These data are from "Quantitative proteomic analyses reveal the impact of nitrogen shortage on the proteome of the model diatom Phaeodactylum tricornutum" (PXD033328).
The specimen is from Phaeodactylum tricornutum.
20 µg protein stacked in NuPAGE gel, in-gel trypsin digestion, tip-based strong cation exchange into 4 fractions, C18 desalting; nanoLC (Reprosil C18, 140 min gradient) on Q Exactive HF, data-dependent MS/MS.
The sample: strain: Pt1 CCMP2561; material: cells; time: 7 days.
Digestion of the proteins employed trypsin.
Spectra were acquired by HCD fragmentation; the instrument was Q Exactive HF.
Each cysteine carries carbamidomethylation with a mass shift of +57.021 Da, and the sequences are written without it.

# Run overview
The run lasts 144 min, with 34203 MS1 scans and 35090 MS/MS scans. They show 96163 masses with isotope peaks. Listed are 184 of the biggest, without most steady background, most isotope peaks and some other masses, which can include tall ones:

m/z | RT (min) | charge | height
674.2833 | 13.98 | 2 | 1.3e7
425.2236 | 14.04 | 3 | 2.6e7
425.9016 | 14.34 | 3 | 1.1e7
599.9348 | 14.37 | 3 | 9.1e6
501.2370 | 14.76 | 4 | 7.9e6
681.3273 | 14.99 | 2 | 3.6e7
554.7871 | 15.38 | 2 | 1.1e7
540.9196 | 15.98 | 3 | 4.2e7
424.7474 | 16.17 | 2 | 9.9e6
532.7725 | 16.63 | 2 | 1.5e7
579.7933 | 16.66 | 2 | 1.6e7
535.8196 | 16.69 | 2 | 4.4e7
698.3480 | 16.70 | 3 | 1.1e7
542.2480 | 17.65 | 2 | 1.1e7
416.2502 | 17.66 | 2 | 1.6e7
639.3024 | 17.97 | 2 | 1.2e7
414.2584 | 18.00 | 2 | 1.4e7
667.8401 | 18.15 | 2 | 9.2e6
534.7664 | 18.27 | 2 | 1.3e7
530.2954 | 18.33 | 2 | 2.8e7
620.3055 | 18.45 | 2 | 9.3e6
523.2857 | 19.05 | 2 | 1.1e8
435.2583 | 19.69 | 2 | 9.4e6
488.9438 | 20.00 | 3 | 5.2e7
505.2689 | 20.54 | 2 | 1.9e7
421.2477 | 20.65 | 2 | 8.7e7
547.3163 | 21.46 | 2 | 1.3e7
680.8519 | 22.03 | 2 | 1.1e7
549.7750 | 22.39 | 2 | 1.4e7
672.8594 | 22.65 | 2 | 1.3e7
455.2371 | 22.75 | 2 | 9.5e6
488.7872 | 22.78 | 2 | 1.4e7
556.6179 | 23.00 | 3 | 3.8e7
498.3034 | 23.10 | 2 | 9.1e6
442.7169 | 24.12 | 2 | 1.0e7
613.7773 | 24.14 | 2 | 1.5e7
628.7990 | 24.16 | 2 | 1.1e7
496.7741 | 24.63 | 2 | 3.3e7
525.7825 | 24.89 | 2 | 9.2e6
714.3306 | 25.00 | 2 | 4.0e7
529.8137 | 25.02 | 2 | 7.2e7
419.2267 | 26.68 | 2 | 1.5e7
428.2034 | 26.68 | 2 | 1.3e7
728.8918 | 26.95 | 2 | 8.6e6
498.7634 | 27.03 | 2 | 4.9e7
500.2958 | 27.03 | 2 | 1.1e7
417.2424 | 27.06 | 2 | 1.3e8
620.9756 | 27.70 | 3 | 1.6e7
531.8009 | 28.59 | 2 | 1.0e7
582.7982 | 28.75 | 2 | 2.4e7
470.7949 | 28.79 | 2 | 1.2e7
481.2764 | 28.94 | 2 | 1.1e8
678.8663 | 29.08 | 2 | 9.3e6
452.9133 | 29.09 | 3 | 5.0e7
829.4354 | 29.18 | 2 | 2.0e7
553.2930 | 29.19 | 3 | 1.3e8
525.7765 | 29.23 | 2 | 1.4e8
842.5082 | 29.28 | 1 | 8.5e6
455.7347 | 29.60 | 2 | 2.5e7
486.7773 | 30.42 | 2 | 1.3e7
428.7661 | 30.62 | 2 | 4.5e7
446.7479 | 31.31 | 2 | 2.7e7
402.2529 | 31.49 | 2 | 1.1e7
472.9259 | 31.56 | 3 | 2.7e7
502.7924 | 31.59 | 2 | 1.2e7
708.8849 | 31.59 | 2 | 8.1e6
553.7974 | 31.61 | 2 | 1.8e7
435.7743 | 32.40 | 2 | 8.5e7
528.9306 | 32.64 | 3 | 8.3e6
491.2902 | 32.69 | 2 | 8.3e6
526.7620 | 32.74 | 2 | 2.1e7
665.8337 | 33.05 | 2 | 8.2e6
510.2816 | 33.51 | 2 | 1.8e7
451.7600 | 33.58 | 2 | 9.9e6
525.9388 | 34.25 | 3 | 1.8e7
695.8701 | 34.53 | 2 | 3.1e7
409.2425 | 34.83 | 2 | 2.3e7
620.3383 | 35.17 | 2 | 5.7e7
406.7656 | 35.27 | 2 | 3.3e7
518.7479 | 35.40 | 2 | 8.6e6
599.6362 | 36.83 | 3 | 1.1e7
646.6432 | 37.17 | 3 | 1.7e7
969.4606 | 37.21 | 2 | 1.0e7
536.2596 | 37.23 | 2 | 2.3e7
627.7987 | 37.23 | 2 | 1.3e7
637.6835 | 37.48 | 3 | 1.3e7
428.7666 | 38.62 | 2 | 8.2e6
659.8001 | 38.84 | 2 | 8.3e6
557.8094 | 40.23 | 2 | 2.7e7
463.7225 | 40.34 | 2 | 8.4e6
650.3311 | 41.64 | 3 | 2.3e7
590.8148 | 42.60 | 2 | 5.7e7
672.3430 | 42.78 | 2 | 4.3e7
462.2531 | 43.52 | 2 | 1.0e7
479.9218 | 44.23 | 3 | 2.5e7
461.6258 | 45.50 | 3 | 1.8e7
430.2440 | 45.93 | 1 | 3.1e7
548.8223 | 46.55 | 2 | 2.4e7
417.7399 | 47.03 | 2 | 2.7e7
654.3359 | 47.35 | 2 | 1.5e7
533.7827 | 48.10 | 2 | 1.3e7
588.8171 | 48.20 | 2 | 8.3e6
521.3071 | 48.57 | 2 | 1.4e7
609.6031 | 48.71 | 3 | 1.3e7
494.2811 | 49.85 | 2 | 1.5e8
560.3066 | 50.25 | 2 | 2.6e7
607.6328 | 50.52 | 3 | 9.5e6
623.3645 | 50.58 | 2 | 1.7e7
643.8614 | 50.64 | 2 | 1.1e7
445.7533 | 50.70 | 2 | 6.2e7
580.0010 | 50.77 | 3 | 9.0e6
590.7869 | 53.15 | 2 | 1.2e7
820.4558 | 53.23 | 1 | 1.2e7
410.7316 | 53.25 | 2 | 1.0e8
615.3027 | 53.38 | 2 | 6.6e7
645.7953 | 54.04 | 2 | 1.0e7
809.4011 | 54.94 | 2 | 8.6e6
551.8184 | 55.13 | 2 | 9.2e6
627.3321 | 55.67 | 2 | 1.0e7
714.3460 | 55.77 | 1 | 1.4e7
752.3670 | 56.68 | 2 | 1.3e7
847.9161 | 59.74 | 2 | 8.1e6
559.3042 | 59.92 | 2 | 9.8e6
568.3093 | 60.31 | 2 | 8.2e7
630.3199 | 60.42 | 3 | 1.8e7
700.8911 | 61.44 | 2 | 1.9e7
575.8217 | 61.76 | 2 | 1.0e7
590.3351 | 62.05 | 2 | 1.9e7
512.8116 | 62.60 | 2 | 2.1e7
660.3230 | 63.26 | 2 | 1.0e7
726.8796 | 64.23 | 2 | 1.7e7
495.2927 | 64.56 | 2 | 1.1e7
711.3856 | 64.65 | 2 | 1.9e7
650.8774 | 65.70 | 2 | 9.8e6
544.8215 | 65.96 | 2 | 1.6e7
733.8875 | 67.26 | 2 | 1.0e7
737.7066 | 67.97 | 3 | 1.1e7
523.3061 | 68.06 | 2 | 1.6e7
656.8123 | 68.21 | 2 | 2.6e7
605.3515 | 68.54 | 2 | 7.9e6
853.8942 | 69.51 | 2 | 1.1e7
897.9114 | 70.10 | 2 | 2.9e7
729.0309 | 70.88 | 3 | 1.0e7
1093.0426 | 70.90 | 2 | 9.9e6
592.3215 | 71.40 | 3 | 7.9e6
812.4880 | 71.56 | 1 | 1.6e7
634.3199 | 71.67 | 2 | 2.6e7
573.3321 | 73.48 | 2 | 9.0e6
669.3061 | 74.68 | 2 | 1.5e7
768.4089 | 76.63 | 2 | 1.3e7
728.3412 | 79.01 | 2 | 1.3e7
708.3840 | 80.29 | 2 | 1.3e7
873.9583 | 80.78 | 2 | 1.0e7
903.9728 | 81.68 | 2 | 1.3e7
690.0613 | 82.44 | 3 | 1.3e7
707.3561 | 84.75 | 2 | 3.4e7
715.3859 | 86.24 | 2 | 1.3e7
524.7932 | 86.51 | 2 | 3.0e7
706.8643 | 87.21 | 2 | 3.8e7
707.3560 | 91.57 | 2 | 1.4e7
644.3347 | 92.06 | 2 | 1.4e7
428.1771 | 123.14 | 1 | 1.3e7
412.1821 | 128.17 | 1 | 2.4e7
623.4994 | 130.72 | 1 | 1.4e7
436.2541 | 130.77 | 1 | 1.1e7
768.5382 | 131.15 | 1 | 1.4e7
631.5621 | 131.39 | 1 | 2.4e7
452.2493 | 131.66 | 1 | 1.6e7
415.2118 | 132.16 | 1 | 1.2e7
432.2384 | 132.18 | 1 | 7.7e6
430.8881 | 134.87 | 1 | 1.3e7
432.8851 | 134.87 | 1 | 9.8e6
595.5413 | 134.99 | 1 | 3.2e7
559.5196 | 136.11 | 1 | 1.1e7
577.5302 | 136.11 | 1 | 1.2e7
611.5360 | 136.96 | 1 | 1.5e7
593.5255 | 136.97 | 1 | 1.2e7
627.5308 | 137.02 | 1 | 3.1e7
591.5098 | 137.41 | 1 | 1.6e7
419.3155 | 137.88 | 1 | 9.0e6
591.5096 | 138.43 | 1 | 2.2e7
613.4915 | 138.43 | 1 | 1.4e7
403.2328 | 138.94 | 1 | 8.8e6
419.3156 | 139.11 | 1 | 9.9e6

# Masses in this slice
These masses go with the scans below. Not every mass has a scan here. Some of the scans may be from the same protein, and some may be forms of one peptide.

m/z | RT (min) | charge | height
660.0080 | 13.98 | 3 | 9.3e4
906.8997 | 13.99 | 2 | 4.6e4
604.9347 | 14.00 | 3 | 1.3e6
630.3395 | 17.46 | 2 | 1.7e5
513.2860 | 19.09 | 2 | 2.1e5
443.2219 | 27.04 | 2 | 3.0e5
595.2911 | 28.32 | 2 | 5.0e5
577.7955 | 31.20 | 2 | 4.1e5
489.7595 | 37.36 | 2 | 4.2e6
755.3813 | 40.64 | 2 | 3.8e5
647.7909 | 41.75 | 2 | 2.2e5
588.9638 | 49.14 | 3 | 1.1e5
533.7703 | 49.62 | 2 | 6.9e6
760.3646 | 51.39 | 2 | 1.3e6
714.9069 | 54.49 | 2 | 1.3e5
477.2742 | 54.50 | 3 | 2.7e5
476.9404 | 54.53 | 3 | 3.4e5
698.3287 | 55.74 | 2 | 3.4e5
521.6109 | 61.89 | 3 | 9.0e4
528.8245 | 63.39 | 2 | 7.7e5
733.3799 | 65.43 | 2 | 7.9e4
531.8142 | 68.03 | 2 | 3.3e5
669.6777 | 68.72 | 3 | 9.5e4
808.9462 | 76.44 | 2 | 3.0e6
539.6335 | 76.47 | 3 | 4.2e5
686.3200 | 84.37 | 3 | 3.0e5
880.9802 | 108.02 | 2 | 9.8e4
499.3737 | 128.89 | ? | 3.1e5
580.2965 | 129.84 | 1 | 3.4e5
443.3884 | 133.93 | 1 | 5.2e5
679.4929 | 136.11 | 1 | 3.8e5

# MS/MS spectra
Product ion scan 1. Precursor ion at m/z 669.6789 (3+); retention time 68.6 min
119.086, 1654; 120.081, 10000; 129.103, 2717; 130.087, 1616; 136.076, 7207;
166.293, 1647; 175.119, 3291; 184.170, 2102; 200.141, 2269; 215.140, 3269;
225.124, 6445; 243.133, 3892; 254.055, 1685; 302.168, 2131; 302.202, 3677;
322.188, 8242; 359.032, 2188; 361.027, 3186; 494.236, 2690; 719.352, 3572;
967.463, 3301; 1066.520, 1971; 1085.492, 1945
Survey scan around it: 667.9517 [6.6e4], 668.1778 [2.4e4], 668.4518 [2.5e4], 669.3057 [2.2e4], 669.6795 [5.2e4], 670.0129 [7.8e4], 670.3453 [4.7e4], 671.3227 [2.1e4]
Marked peaks: 175.12 y1, 322.19 y2, 719.35 y6, 967.46 y8, 1066.52 y9, 243.13 b2, 225.12 b2-18, 215.14 a2, 120.08 immonium F
Best hit: IEAELEAGKVTFPGENFR (probable)
Protein: phosphopyruvate hydratase (PHATRDRAFT_56468, B7GEF2)

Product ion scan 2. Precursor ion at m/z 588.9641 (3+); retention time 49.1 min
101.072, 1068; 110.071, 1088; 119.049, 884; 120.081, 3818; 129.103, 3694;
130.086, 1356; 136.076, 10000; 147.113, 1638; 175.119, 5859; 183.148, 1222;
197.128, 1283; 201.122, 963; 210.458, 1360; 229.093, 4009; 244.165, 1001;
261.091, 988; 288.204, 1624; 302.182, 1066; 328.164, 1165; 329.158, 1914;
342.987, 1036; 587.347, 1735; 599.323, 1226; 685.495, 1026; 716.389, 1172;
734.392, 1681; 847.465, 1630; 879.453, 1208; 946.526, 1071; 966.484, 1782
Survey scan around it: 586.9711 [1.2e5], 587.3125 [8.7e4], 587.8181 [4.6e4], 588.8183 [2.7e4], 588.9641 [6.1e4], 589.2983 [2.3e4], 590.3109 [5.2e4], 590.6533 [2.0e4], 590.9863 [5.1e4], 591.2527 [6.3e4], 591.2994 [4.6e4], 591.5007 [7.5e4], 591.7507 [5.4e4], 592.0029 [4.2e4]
Marked peaks: 175.12 y1, 288.20 y2, 587.35 y5, 716.39 y6, 879.45 y7, 136.08 immonium Y
Best hit: ASVPSGASTGAYEAVELR (probable)
Protein: phosphopyruvate hydratase (PHATRDRAFT_56468, B7GEF2)

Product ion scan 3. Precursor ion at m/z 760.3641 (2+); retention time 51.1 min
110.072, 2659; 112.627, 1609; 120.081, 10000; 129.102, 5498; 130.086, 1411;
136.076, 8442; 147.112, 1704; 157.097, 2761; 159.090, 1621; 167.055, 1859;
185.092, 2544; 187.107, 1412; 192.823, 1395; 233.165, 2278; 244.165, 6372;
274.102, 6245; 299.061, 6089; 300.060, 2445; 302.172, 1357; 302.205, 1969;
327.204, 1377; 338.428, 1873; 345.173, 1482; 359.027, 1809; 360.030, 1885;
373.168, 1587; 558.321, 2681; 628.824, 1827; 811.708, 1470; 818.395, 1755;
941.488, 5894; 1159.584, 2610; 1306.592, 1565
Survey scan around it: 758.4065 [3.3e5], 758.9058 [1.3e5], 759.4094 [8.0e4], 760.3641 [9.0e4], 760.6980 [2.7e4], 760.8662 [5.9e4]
Marked peaks: -
Best hit: none found

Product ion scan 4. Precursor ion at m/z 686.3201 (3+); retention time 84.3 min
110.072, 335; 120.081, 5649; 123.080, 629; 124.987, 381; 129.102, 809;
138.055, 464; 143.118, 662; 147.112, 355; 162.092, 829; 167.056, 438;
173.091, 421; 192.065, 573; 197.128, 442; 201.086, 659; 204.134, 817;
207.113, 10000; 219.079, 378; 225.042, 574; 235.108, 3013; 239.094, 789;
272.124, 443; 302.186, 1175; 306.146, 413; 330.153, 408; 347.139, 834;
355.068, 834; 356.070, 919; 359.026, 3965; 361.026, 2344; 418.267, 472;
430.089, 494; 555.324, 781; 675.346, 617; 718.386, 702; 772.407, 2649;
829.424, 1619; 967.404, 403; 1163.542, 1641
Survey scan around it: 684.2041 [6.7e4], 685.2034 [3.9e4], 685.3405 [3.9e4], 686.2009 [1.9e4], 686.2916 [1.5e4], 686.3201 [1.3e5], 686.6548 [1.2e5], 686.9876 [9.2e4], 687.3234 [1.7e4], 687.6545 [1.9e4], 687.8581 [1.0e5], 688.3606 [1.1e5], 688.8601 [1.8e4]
Marked peaks: 147.11 y1, 204.13 y2, 418.27 y4, 555.32 y5, 718.39 y6, 1163.54 y10, 235.11 b2, 306.15 b3, 129.10 y1-18, 207.11 a2, 173.09 AE-28 internal, 201.09 AE internal, 219.08 AM[+15.9949] internal, 272.12 AEA internal, 347.14 AM[+15.9949]Q internal, 110.07 immonium H, 120.08 immonium F
Best hit: SFAEAM[+15.9949]QIGCEVYHTLGK (probable)
Protein: phosphopyruvate hydratase (PHATRDRAFT_56468, B7GEF2)

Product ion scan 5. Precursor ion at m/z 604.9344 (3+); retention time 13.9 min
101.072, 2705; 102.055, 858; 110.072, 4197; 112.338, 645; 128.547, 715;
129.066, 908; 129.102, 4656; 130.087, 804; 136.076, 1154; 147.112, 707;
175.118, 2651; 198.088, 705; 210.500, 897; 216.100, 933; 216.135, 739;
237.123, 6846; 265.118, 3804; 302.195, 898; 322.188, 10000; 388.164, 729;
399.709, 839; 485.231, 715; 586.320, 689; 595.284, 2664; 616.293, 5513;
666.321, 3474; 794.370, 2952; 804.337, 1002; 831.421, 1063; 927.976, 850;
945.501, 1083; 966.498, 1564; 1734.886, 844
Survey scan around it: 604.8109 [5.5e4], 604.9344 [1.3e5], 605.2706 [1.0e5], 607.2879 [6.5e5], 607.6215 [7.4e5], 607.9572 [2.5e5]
Marked peaks: 175.12 y1, 322.19 y2, 595.28 y5, 666.32 y6, 794.37 y7, 388.16 b3, 804.34 b8, 198.09 SQ-18 internal, 216.10 SQ internal, 101.07 immonium Q, 110.07 immonium H, 136.08 immonium Y
Best hit: SYHGGTSNSQQATGDFR (probable)
Protein: Uncharacterized protein (PTTT1_LOCUS2848, A0A8J9SDP8)

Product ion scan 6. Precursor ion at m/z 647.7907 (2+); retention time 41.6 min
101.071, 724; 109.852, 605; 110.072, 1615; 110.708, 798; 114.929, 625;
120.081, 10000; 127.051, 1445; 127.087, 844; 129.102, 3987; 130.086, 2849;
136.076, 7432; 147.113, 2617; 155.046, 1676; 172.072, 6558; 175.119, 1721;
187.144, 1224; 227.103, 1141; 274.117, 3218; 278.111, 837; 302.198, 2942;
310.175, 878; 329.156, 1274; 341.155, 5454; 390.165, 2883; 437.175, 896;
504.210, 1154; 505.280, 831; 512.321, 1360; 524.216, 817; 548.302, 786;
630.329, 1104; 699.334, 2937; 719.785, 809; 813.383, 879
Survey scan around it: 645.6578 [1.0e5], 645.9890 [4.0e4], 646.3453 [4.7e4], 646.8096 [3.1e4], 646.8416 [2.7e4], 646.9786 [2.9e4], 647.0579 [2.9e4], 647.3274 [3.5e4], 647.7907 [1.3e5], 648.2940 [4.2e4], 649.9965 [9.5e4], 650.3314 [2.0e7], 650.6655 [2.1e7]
Marked peaks: 147.11 y1, 310.18 y2, 699.33 y5, 813.38 y6, 172.07 b2, 129.10 y1-18, 130.09 y1-17, 155.05 b2-17, 227.10 PE internal, 390.17 PEY internal, 504.21 YNPE internal, 120.08 immonium F, 136.08 immonium Y
Best hit: GNFYNPEYYK (probable)
Protein: Uncharacterized protein (PHATRDRAFT_33060, B7FTE5)

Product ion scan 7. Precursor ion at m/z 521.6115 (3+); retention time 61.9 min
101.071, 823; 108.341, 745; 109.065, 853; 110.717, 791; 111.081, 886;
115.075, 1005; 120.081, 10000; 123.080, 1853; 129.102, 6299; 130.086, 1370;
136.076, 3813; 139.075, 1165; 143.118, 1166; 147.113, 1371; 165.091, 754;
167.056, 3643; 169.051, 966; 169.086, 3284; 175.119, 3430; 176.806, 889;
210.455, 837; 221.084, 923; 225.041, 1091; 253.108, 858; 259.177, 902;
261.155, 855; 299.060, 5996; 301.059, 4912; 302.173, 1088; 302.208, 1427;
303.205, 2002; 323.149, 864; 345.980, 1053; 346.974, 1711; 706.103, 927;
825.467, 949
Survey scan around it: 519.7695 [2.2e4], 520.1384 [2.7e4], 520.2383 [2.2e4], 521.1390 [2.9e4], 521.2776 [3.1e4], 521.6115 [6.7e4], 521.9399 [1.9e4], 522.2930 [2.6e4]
Marked peaks: -
Best hit: no reliable match

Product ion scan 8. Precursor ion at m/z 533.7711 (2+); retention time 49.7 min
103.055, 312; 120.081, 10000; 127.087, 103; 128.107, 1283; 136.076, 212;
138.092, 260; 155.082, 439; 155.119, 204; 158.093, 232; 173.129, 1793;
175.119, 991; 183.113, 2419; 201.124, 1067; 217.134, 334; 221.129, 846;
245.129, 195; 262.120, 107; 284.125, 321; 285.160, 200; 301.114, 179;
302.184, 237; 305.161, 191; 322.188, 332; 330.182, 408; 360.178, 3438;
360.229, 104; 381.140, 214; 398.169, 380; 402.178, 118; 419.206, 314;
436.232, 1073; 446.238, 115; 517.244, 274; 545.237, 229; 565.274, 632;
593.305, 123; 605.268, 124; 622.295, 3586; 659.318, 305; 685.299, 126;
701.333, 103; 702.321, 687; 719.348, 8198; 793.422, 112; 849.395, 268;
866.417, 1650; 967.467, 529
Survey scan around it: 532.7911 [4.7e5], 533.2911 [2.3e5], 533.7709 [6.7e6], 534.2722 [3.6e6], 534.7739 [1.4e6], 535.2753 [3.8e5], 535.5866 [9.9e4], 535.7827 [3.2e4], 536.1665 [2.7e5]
Compared with scan 1, the neutral mass is about 940.49 Da lighter. Recurring here: scan 1's y1, y2, y6 and y8.
Marked peaks: 175.12 y1, 322.19 y2, 436.23 y3, 565.27 y4, 622.30 y5, 719.35 y6, 360.18 y6^2+, 866.42 y7, 967.47 y8, 201.12 b2, 158.09 y1-17, 305.16 y2-17, 419.21 y3-17, 605.27 y5-17, 701.33 y6-18, 702.32 y6-17, 849.40 y7-17, 183.11 b2-18, 330.18 b3-18, 173.13 a2, 127.09 PG-28 internal, 155.08 PG internal, 217.13 FP-28 internal, 245.13 FP internal, 262.12 NF internal, 284.13 PGE internal, 301.11 GEN internal, 398.17 PGEN internal, 545.24 PGENF internal, 120.08 immonium F
Best hit: VTFPGENFR (confident)
Protein: phosphopyruvate hydratase (PHATRDRAFT_56468, B7GEF2)

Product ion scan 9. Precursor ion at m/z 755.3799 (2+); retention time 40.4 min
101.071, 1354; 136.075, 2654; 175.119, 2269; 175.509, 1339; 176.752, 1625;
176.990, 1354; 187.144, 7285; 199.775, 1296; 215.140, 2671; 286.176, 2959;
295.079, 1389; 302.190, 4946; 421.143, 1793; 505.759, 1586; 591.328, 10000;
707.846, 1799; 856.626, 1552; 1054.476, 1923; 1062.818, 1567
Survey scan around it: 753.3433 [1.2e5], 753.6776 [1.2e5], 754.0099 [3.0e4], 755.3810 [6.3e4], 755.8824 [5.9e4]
Marked peaks: 175.12 y1, 591.33 y5, 1054.48 y10, 215.14 b2, 286.18 b3, 187.14 a2
Best hit: TLAAVSSSSDPTAFR (probable)
Protein: Ornithine aminotransferase (OAT, B7G0H9)

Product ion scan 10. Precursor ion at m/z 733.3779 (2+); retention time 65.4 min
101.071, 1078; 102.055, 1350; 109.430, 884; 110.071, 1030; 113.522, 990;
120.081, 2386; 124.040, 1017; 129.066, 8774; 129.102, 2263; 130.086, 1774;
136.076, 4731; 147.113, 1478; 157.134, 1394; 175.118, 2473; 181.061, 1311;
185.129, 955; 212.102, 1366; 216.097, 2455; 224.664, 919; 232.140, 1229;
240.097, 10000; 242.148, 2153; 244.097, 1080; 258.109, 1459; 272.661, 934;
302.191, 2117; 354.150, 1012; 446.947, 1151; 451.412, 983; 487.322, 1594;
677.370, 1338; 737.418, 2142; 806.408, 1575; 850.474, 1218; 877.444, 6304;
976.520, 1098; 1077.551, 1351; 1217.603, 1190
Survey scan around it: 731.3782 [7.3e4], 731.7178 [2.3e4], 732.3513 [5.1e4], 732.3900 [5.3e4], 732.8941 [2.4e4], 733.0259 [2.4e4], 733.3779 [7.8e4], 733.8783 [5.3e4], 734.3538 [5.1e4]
Marked peaks: 175.12 y1, 232.14 y2, 677.37 y6, 806.41 y7, 877.44 y8, 976.52 y9, 1077.55 y10, 185.13 b2, 242.15 b3, 1217.60 b12-17, 157.13 a2, 102.06 immonium E, 120.08 immonium F
Best hit: ALGM[+15.9949]TVAEFNALGR (confident)
Protein: DUF4168 domain-containing protein (PHATRDRAFT_43124, B7FQQ3)

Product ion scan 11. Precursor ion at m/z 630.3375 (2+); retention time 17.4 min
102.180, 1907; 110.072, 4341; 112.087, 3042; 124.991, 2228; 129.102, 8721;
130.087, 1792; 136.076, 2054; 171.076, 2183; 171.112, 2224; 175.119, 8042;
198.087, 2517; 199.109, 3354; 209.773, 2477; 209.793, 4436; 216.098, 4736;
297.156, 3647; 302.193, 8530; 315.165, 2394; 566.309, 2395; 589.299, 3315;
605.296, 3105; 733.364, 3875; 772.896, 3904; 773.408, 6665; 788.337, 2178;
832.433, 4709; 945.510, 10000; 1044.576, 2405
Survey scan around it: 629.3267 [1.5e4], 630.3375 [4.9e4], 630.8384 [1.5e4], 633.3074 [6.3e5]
Marked peaks: 175.12 y1, 605.30 y6, 733.36 y7, 832.43 y8, 945.51 y9, 1044.58 y10, 216.10 b2, 315.17 b3, 198.09 b2-18, 297.16 b3-18, 112.09 immonium R-17
Best hit: NTVLVQSNATGR (confident)
Protein: Uncharacterized protein (PTTT1_LOCUS12155, A0A8J9S2S0)

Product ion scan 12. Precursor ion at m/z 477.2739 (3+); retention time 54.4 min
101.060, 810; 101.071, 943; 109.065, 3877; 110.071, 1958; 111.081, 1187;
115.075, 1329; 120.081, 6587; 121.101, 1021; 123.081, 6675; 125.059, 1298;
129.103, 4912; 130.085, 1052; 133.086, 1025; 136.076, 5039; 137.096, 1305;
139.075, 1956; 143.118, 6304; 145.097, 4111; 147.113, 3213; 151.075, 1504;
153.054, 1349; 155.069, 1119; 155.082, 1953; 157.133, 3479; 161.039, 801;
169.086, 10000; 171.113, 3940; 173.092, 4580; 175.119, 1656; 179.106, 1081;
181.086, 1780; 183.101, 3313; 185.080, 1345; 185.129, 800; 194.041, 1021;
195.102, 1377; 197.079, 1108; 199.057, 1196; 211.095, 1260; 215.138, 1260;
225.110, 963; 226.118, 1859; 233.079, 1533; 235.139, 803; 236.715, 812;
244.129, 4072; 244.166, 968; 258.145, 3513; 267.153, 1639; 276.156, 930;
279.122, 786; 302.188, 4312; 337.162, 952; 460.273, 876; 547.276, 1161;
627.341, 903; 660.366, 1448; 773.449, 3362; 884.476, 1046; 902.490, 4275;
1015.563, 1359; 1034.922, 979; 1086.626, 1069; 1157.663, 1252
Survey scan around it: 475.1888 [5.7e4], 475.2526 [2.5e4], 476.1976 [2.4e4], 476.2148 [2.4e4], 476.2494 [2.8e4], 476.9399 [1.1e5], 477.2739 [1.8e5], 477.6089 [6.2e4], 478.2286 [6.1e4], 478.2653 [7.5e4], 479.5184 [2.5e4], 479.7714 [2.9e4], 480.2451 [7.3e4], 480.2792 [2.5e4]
Marked peaks: 147.11 y1, 276.16 y2, 547.28 y4, 660.37 y5, 773.45 y6, 902.49 y7, 1015.56 y8, 1086.63 y9, 1157.66 y10, 171.11 b2, 129.10 y1-18, 130.09 y1-17, 258.15 y2-18, 884.48 y7-18, 143.12 a2, 244.17 a3, 226.12 ATA-18 internal, 244.13 ATA internal
Best hit: VATAALEILRDEK picked at isotope +1 (confident)
Protein: Ornithine aminotransferase (OAT, B7G0H9)

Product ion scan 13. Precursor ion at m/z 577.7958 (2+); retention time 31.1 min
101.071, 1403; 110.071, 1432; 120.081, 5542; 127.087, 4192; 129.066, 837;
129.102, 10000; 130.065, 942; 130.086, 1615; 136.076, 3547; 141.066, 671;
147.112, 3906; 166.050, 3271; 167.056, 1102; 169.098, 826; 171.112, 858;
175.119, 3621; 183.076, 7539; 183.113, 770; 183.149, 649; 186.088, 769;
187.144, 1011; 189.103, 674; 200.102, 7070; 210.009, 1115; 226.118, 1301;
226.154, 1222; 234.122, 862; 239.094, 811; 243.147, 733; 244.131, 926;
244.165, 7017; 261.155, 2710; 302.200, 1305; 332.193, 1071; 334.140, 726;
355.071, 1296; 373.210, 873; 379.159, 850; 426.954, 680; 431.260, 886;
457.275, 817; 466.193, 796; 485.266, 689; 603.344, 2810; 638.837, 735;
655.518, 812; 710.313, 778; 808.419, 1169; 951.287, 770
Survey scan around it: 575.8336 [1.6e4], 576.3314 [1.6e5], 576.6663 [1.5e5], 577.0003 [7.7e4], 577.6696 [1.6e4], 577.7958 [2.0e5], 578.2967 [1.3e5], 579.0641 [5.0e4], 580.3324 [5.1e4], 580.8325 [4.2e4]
Marked peaks: 147.11 y1, 244.17 y2, 457.28 y4, 808.42 y7, 200.10 b2, 129.10 y1-18, 130.09 y1-17, 226.15 y2-18, 183.08 b2-17, 379.16 TYN internal, 466.19 STYN internal, 101.07 immonium Q, 120.08 immonium F, 136.08 immonium Y
Best hit: AQFSTYNVPK (probable)
Protein: D-glucono-1,5-lactone lactonohydrolase (PHATRDRAFT_49486, B7GAS1)

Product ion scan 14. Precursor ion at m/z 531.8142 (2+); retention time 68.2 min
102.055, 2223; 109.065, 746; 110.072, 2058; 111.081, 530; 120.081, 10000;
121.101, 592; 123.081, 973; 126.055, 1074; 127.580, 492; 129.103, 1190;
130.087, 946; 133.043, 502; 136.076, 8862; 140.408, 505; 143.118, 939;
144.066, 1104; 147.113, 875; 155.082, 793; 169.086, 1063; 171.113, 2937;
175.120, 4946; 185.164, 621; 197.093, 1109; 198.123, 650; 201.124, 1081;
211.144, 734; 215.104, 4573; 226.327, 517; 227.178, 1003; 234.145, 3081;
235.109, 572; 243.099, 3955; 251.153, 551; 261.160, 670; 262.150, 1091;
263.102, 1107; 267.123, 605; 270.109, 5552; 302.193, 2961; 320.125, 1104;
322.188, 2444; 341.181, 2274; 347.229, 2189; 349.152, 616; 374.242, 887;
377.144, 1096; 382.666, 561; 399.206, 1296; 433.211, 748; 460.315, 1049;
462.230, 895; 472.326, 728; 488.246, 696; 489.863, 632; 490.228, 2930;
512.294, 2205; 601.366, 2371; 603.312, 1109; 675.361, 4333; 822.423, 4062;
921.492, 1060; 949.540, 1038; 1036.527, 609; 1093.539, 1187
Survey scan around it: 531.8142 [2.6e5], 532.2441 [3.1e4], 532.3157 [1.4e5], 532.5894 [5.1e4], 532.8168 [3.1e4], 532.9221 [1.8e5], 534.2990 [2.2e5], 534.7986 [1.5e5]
Marked peaks: 147.11 y1, 234.15 y2, 347.23 y3, 460.32 y4, 949.54 y9, 171.11 b2, 490.23 b5, 603.31 b6, 129.10 y1-18, 130.09 y1-17, 143.12 a2, 320.13 GDF internal, 374.24 FII internal, 377.14 GGDF internal, 433.21 GDFI internal, 120.08 immonium F
Best hit: LGGDFIIISK (confident)
Protein: Uncharacterized protein (PHATRDRAFT_33060, B7FTE5)

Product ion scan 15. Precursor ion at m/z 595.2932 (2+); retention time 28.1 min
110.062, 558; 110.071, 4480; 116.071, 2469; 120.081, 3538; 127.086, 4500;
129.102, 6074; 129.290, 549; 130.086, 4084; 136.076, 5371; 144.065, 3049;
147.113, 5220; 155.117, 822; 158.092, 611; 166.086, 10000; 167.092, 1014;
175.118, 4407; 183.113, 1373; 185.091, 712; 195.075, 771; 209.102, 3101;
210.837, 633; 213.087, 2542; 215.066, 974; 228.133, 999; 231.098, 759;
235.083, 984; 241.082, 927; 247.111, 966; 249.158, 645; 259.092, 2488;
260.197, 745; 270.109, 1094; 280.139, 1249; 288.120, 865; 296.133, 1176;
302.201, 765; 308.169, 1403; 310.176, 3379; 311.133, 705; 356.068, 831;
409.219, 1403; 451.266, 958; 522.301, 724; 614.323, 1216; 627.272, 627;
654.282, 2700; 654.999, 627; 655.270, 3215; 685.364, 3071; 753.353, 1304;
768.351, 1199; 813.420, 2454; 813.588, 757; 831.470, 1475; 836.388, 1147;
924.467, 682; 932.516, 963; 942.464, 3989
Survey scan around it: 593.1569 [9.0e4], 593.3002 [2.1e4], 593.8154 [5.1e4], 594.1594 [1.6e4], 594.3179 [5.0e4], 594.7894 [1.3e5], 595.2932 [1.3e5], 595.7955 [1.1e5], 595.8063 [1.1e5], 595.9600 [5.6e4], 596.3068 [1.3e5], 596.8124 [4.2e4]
Marked peaks: 175.12 y1, 451.27 y3, 614.32 y4, 685.36 y5, 813.42 y6, 942.46 y7, 247.11 b2, 158.09 y1-17, 183.11 b2-64, 136.08 immonium Y
Best hit: VM[+15.9949]EQAYLYR picked at isotope +1 (confident)
Protein: DUF4168 domain-containing protein (PHATRDRAFT_43124, B7FQQ3)

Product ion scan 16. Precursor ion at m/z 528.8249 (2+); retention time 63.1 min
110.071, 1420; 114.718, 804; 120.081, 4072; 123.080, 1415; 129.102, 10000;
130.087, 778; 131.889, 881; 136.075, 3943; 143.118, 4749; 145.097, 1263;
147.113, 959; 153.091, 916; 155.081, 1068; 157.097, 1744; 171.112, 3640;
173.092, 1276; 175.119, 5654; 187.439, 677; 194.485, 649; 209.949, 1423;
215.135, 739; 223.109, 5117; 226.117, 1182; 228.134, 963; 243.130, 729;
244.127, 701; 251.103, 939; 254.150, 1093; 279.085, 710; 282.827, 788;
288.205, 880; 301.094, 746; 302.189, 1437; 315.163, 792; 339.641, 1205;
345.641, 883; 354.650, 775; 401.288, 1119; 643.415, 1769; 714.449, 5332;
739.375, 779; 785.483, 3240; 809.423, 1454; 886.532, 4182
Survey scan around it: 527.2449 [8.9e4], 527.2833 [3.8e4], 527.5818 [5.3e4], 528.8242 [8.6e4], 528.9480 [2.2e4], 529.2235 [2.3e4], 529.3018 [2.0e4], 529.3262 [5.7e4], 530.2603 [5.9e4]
Marked peaks: 175.12 y1, 288.21 y2, 401.29 y3, 643.42 y5, 714.45 y6, 785.48 y7, 886.53 y8, 171.11 b2, 254.15 b3-18, 143.12 a2, 226.12 ATA-18 internal, 244.13 ATA internal
Best hit: VATAALEILR (confident)
Protein: Ornithine aminotransferase (OAT, B7G0H9)

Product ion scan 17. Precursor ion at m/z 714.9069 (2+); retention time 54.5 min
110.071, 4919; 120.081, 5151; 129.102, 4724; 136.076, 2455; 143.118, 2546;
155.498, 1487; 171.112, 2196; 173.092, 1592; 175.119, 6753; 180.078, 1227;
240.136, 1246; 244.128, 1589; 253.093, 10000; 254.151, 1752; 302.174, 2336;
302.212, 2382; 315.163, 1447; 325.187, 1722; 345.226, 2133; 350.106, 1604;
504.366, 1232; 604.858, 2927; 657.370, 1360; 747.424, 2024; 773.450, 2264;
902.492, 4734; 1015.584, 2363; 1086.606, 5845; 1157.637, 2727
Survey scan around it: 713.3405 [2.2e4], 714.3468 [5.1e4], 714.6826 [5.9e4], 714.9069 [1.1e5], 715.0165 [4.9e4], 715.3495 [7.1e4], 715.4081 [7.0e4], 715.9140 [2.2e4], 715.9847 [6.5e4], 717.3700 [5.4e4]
Relative to scan 16, this peptide measures about 372.16 Da heavier. Shared peaks include that scan's b2. Moved by the same mass: scan 16's y3 to 773.45 (y6 here), y5 to 1015.58 (y8 here), y6 to 1086.61 (y9 here), y7 to 1157.64 (y10 here).
Marked peaks: 773.45 y6, 902.49 y7, 1015.58 y8, 1086.61 y9, 1157.64 y10, 171.11 b2, 129.10 y1-18, 254.15 b3-18, 325.19 b4-18, 143.12 a2, 244.13 ATA internal, 315.16 ATAA internal
Best hit: VATAALEILRDEK (confident)
Protein: Ornithine aminotransferase (OAT, B7G0H9)

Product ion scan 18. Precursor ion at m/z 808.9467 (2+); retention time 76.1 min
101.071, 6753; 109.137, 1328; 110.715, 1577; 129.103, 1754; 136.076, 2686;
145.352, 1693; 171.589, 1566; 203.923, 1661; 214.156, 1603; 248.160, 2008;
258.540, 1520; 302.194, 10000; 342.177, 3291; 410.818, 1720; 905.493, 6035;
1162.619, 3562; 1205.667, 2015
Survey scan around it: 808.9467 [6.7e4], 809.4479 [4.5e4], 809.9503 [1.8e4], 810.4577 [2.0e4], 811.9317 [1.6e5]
Marked peaks: 248.16 y2, 905.49 y9, 1162.62 y12, 342.18 b3, 129.10 y1-18, 101.07 immonium Q
Best hit: VNQIGSISESIAAVTK (probable)
Protein: phosphopyruvate hydratase (PHATRDRAFT_56468, B7GEF2)

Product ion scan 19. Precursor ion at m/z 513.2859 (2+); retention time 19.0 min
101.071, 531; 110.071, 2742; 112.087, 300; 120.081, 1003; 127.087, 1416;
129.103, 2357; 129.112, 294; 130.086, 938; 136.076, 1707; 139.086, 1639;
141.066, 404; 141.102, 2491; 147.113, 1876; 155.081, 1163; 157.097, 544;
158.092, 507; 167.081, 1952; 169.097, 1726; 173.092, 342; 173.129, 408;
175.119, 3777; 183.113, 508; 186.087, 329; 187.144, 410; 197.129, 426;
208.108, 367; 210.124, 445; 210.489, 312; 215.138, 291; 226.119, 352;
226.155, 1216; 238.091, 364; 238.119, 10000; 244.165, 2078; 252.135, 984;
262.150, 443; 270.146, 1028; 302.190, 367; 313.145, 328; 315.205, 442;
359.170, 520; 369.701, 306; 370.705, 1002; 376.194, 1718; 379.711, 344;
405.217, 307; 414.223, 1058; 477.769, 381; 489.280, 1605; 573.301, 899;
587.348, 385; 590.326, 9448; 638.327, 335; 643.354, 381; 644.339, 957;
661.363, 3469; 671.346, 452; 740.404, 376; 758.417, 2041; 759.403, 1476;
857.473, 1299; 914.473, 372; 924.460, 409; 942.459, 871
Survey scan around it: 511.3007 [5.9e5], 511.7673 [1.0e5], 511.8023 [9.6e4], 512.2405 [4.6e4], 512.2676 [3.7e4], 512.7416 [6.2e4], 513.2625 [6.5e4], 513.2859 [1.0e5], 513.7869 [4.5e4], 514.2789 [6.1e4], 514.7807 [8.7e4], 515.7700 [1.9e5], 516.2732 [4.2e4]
Marked peaks: 147.11 y1, 244.17 y2, 315.21 y3, 857.47 y9, 477.77 y10^2+, 169.10 b2, 226.12 b3, 129.10 y1-18, 130.09 y1-17, 226.16 y2-18, 208.11 b3-18, 141.10 a2
Best hit: APGSSLPTAPK (confident)
Protein: W2 domain-containing protein (PHATRDRAFT_44383, B7FTX2)

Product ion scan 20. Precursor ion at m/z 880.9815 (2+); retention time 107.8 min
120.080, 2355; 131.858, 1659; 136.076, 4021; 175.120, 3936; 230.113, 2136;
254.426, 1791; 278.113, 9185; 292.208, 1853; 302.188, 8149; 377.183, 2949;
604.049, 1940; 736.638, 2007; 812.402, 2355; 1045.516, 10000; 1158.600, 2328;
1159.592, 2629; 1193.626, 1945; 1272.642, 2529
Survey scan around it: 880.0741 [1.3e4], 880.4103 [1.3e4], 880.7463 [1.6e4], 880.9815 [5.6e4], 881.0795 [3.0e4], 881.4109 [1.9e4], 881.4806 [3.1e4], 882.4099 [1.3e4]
Marked peaks: 175.12 y1, 1045.52 y10, 1158.60 y11, 278.11 b2, 377.18 b3, 230.11 QT internal, 136.08 immonium Y
Best hit: YNVLLIADEVQTGLGR (probable)
Protein: Ornithine aminotransferase (OAT, B7G0H9)

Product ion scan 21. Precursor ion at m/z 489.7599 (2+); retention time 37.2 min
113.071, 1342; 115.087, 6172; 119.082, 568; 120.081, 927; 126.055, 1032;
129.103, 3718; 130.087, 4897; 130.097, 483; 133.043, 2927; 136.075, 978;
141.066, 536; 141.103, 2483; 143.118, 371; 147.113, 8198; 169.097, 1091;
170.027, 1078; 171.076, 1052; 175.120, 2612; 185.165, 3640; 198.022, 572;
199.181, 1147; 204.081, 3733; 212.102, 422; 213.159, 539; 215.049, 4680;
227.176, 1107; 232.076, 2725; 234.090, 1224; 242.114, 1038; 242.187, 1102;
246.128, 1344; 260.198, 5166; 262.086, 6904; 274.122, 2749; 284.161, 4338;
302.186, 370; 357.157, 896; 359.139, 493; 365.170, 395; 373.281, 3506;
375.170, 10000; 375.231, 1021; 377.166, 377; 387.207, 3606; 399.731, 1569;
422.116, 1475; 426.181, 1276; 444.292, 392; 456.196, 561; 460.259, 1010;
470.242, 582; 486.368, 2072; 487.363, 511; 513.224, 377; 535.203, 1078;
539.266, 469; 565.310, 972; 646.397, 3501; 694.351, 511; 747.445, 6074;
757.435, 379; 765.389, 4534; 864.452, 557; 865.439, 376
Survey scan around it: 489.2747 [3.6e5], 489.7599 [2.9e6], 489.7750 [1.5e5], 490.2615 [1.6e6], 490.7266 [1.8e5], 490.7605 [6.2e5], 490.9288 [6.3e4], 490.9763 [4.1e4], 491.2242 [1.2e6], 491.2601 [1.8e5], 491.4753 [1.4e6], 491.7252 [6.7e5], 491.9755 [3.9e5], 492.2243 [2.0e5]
Marked peaks: 147.11 y1, 260.20 y2, 373.28 y3, 486.37 y4, 646.40 y5, 747.45 y6, 232.08 b2, 129.10 y1-18, 130.09 y1-17, 242.19 y2-18, 204.08 a2, 375.17 TCL internal, 387.21 CLL internal, 422.12 CTC internal, 535.20 CTCL internal, 133.04 immonium C(cam)
Best hit: ACTCLLLK (confident)
Protein: phosphopyruvate hydratase (PHATRDRAFT_56468, B7GEF2)

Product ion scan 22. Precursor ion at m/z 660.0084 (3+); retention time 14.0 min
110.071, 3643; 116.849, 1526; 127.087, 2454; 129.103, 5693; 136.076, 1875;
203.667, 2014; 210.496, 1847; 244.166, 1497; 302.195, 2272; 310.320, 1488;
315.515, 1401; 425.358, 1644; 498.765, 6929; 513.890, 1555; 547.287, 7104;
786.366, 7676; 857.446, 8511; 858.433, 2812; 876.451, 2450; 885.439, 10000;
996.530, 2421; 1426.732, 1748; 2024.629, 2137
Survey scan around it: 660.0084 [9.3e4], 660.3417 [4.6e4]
Marked peaks: 996.53 y9, 498.77 y9^2+, 547.29 y10^2+, 786.37 b7, 885.44 b8, 857.45 a8
Best hit: LSNRDEAVPPPSTGERPR (possible)
Protein: W2 domain-containing protein (PHATRDRAFT_44383, B7FTX2), if the peptide is right

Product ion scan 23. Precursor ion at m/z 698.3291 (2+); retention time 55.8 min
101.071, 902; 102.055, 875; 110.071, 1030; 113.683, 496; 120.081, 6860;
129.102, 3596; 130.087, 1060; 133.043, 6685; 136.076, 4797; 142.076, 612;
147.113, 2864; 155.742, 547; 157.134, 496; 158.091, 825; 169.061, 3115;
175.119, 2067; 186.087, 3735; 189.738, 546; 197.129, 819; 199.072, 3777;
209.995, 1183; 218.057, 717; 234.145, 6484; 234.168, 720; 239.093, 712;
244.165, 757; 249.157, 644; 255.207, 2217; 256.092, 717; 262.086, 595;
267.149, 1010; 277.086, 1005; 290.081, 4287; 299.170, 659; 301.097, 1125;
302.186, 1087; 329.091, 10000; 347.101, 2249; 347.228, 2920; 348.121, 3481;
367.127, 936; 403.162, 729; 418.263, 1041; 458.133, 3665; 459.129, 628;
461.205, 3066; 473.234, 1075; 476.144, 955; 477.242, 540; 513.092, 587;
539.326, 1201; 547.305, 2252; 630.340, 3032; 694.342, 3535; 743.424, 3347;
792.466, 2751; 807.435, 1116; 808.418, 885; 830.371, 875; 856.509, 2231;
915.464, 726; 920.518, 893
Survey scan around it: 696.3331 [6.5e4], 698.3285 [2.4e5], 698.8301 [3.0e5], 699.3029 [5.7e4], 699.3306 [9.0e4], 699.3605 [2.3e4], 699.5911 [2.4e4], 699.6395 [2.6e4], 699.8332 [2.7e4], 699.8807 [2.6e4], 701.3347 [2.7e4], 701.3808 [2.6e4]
Marked peaks: 147.11 y1, 234.15 y2, 347.23 y3, 418.26 y4, 547.31 y5, 694.34 y6, 920.52 y8, 347.10 b3, 476.14 b4, 129.10 y1-18, 130.09 y1-17, 630.34 y6-64, 743.42 y7-64, 856.51 y8-64, 169.06 b2-18, 329.09 b3-18, 458.13 b4-18, 102.06 a1, 348.12 M[+15.9949]EA internal, 403.16 CEL internal, 461.21 IM[+15.9949]EA internal, 133.04 immonium C(cam)
Best hit: EGCELIM[+15.9949]EAISK (confident)
Protein: phosphopyruvate hydratase (PHATRDRAFT_56468, B7GEF2)

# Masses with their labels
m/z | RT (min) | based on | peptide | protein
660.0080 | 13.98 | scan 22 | LSNRDEAVPPPSTGERPR (uncertain) | W2 domain-containing protein (B7FTX2), if the peptide is right
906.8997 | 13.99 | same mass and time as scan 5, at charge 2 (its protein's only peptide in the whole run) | SYHGGTSNSQQATGDFR | Uncharacterized protein (A0A8J9SDP8) (rests on one peptide)
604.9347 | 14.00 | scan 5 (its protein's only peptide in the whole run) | SYHGGTSNSQQATGDFR | Uncharacterized protein (A0A8J9SDP8) (rests on one peptide)
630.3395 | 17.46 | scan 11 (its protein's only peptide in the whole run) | NTVLVQSNATGR | Uncharacterized protein (A0A8J9S2S0) (rests on one peptide)
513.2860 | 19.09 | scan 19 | APGSSLPTAPK | W2 domain-containing protein (B7FTX2)
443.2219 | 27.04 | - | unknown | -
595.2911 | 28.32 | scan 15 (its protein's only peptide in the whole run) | VM[+15.9949]EQAYLYR picked at isotope +1 | DUF4168 domain-containing protein (B7FQQ3) (rests on one peptide)
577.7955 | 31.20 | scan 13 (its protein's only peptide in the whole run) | AQFSTYNVPK | D-glucono-1,5-lactone lactonohydrolase (B7GAS1) (rests on one peptide)
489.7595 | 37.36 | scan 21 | ACTCLLLK | phosphopyruvate hydratase (B7GEF2)
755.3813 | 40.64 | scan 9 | TLAAVSSSSDPTAFR | OAT
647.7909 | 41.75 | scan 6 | GNFYNPEYYK | Uncharacterized protein (B7FTE5)
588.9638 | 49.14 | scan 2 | ASVPSGASTGAYEAVELR | phosphopyruvate hydratase (B7GEF2)
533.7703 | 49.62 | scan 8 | VTFPGENFR | phosphopyruvate hydratase (B7GEF2)
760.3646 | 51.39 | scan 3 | unknown | -
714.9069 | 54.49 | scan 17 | VATAALEILRDEK | OAT
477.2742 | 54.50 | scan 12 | VATAALEILRDEK picked at isotope +1 | OAT
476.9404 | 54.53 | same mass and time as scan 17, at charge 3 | VATAALEILRDEK | OAT
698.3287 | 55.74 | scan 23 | EGCELIM[+15.9949]EAISK | phosphopyruvate hydratase (B7GEF2)
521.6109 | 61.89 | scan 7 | unknown | -
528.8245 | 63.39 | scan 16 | VATAALEILR | OAT
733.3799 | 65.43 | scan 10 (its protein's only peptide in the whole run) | ALGM[+15.9949]TVAEFNALGR | DUF4168 domain-containing protein (B7FQQ3) (rests on one peptide)
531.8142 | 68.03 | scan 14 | LGGDFIIISK | Uncharacterized protein (B7FTE5)
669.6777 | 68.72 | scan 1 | IEAELEAGKVTFPGENFR | phosphopyruvate hydratase (B7GEF2)
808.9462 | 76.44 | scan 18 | VNQIGSISESIAAVTK | phosphopyruvate hydratase (B7GEF2)
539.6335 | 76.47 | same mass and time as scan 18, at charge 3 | VNQIGSISESIAAVTK | phosphopyruvate hydratase (B7GEF2)
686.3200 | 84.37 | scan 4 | SFAEAM[+15.9949]QIGCEVYHTLGK | phosphopyruvate hydratase (B7GEF2)
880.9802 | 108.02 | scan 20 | YNVLLIADEVQTGLGR | OAT
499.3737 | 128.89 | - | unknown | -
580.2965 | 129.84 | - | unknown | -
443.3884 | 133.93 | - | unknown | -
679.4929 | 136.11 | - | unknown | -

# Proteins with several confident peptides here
- Scans 1, 2, 4, 8, 18, 21 and 23: 7 peptides of phosphopyruvate hydratase (PHATRDRAFT_56468, B7GEF2). These scans cover residues 80-97, 223-240, 267-278, 382-405 and 459-476 of its 483 residues.
- Scans 6 and 14: 2 peptides of Uncharacterized protein (PHATRDRAFT_33060, B7FTE5). These scans cover residues 215-234 of its 260 residues.
- Scans 9, 12, 16, 17 and 20: 4 peptides of Ornithine aminotransferase (OAT, B7G0H9). These scans cover residues 179-193, 256-271 and 332-344 of its 448 residues.
- Scans 10 and 15: 2 peptides of DUF4168 domain-containing protein (PHATRDRAFT_43124, B7FQQ3). These scans cover residues 136-149 and 161-169 of its 304 residues.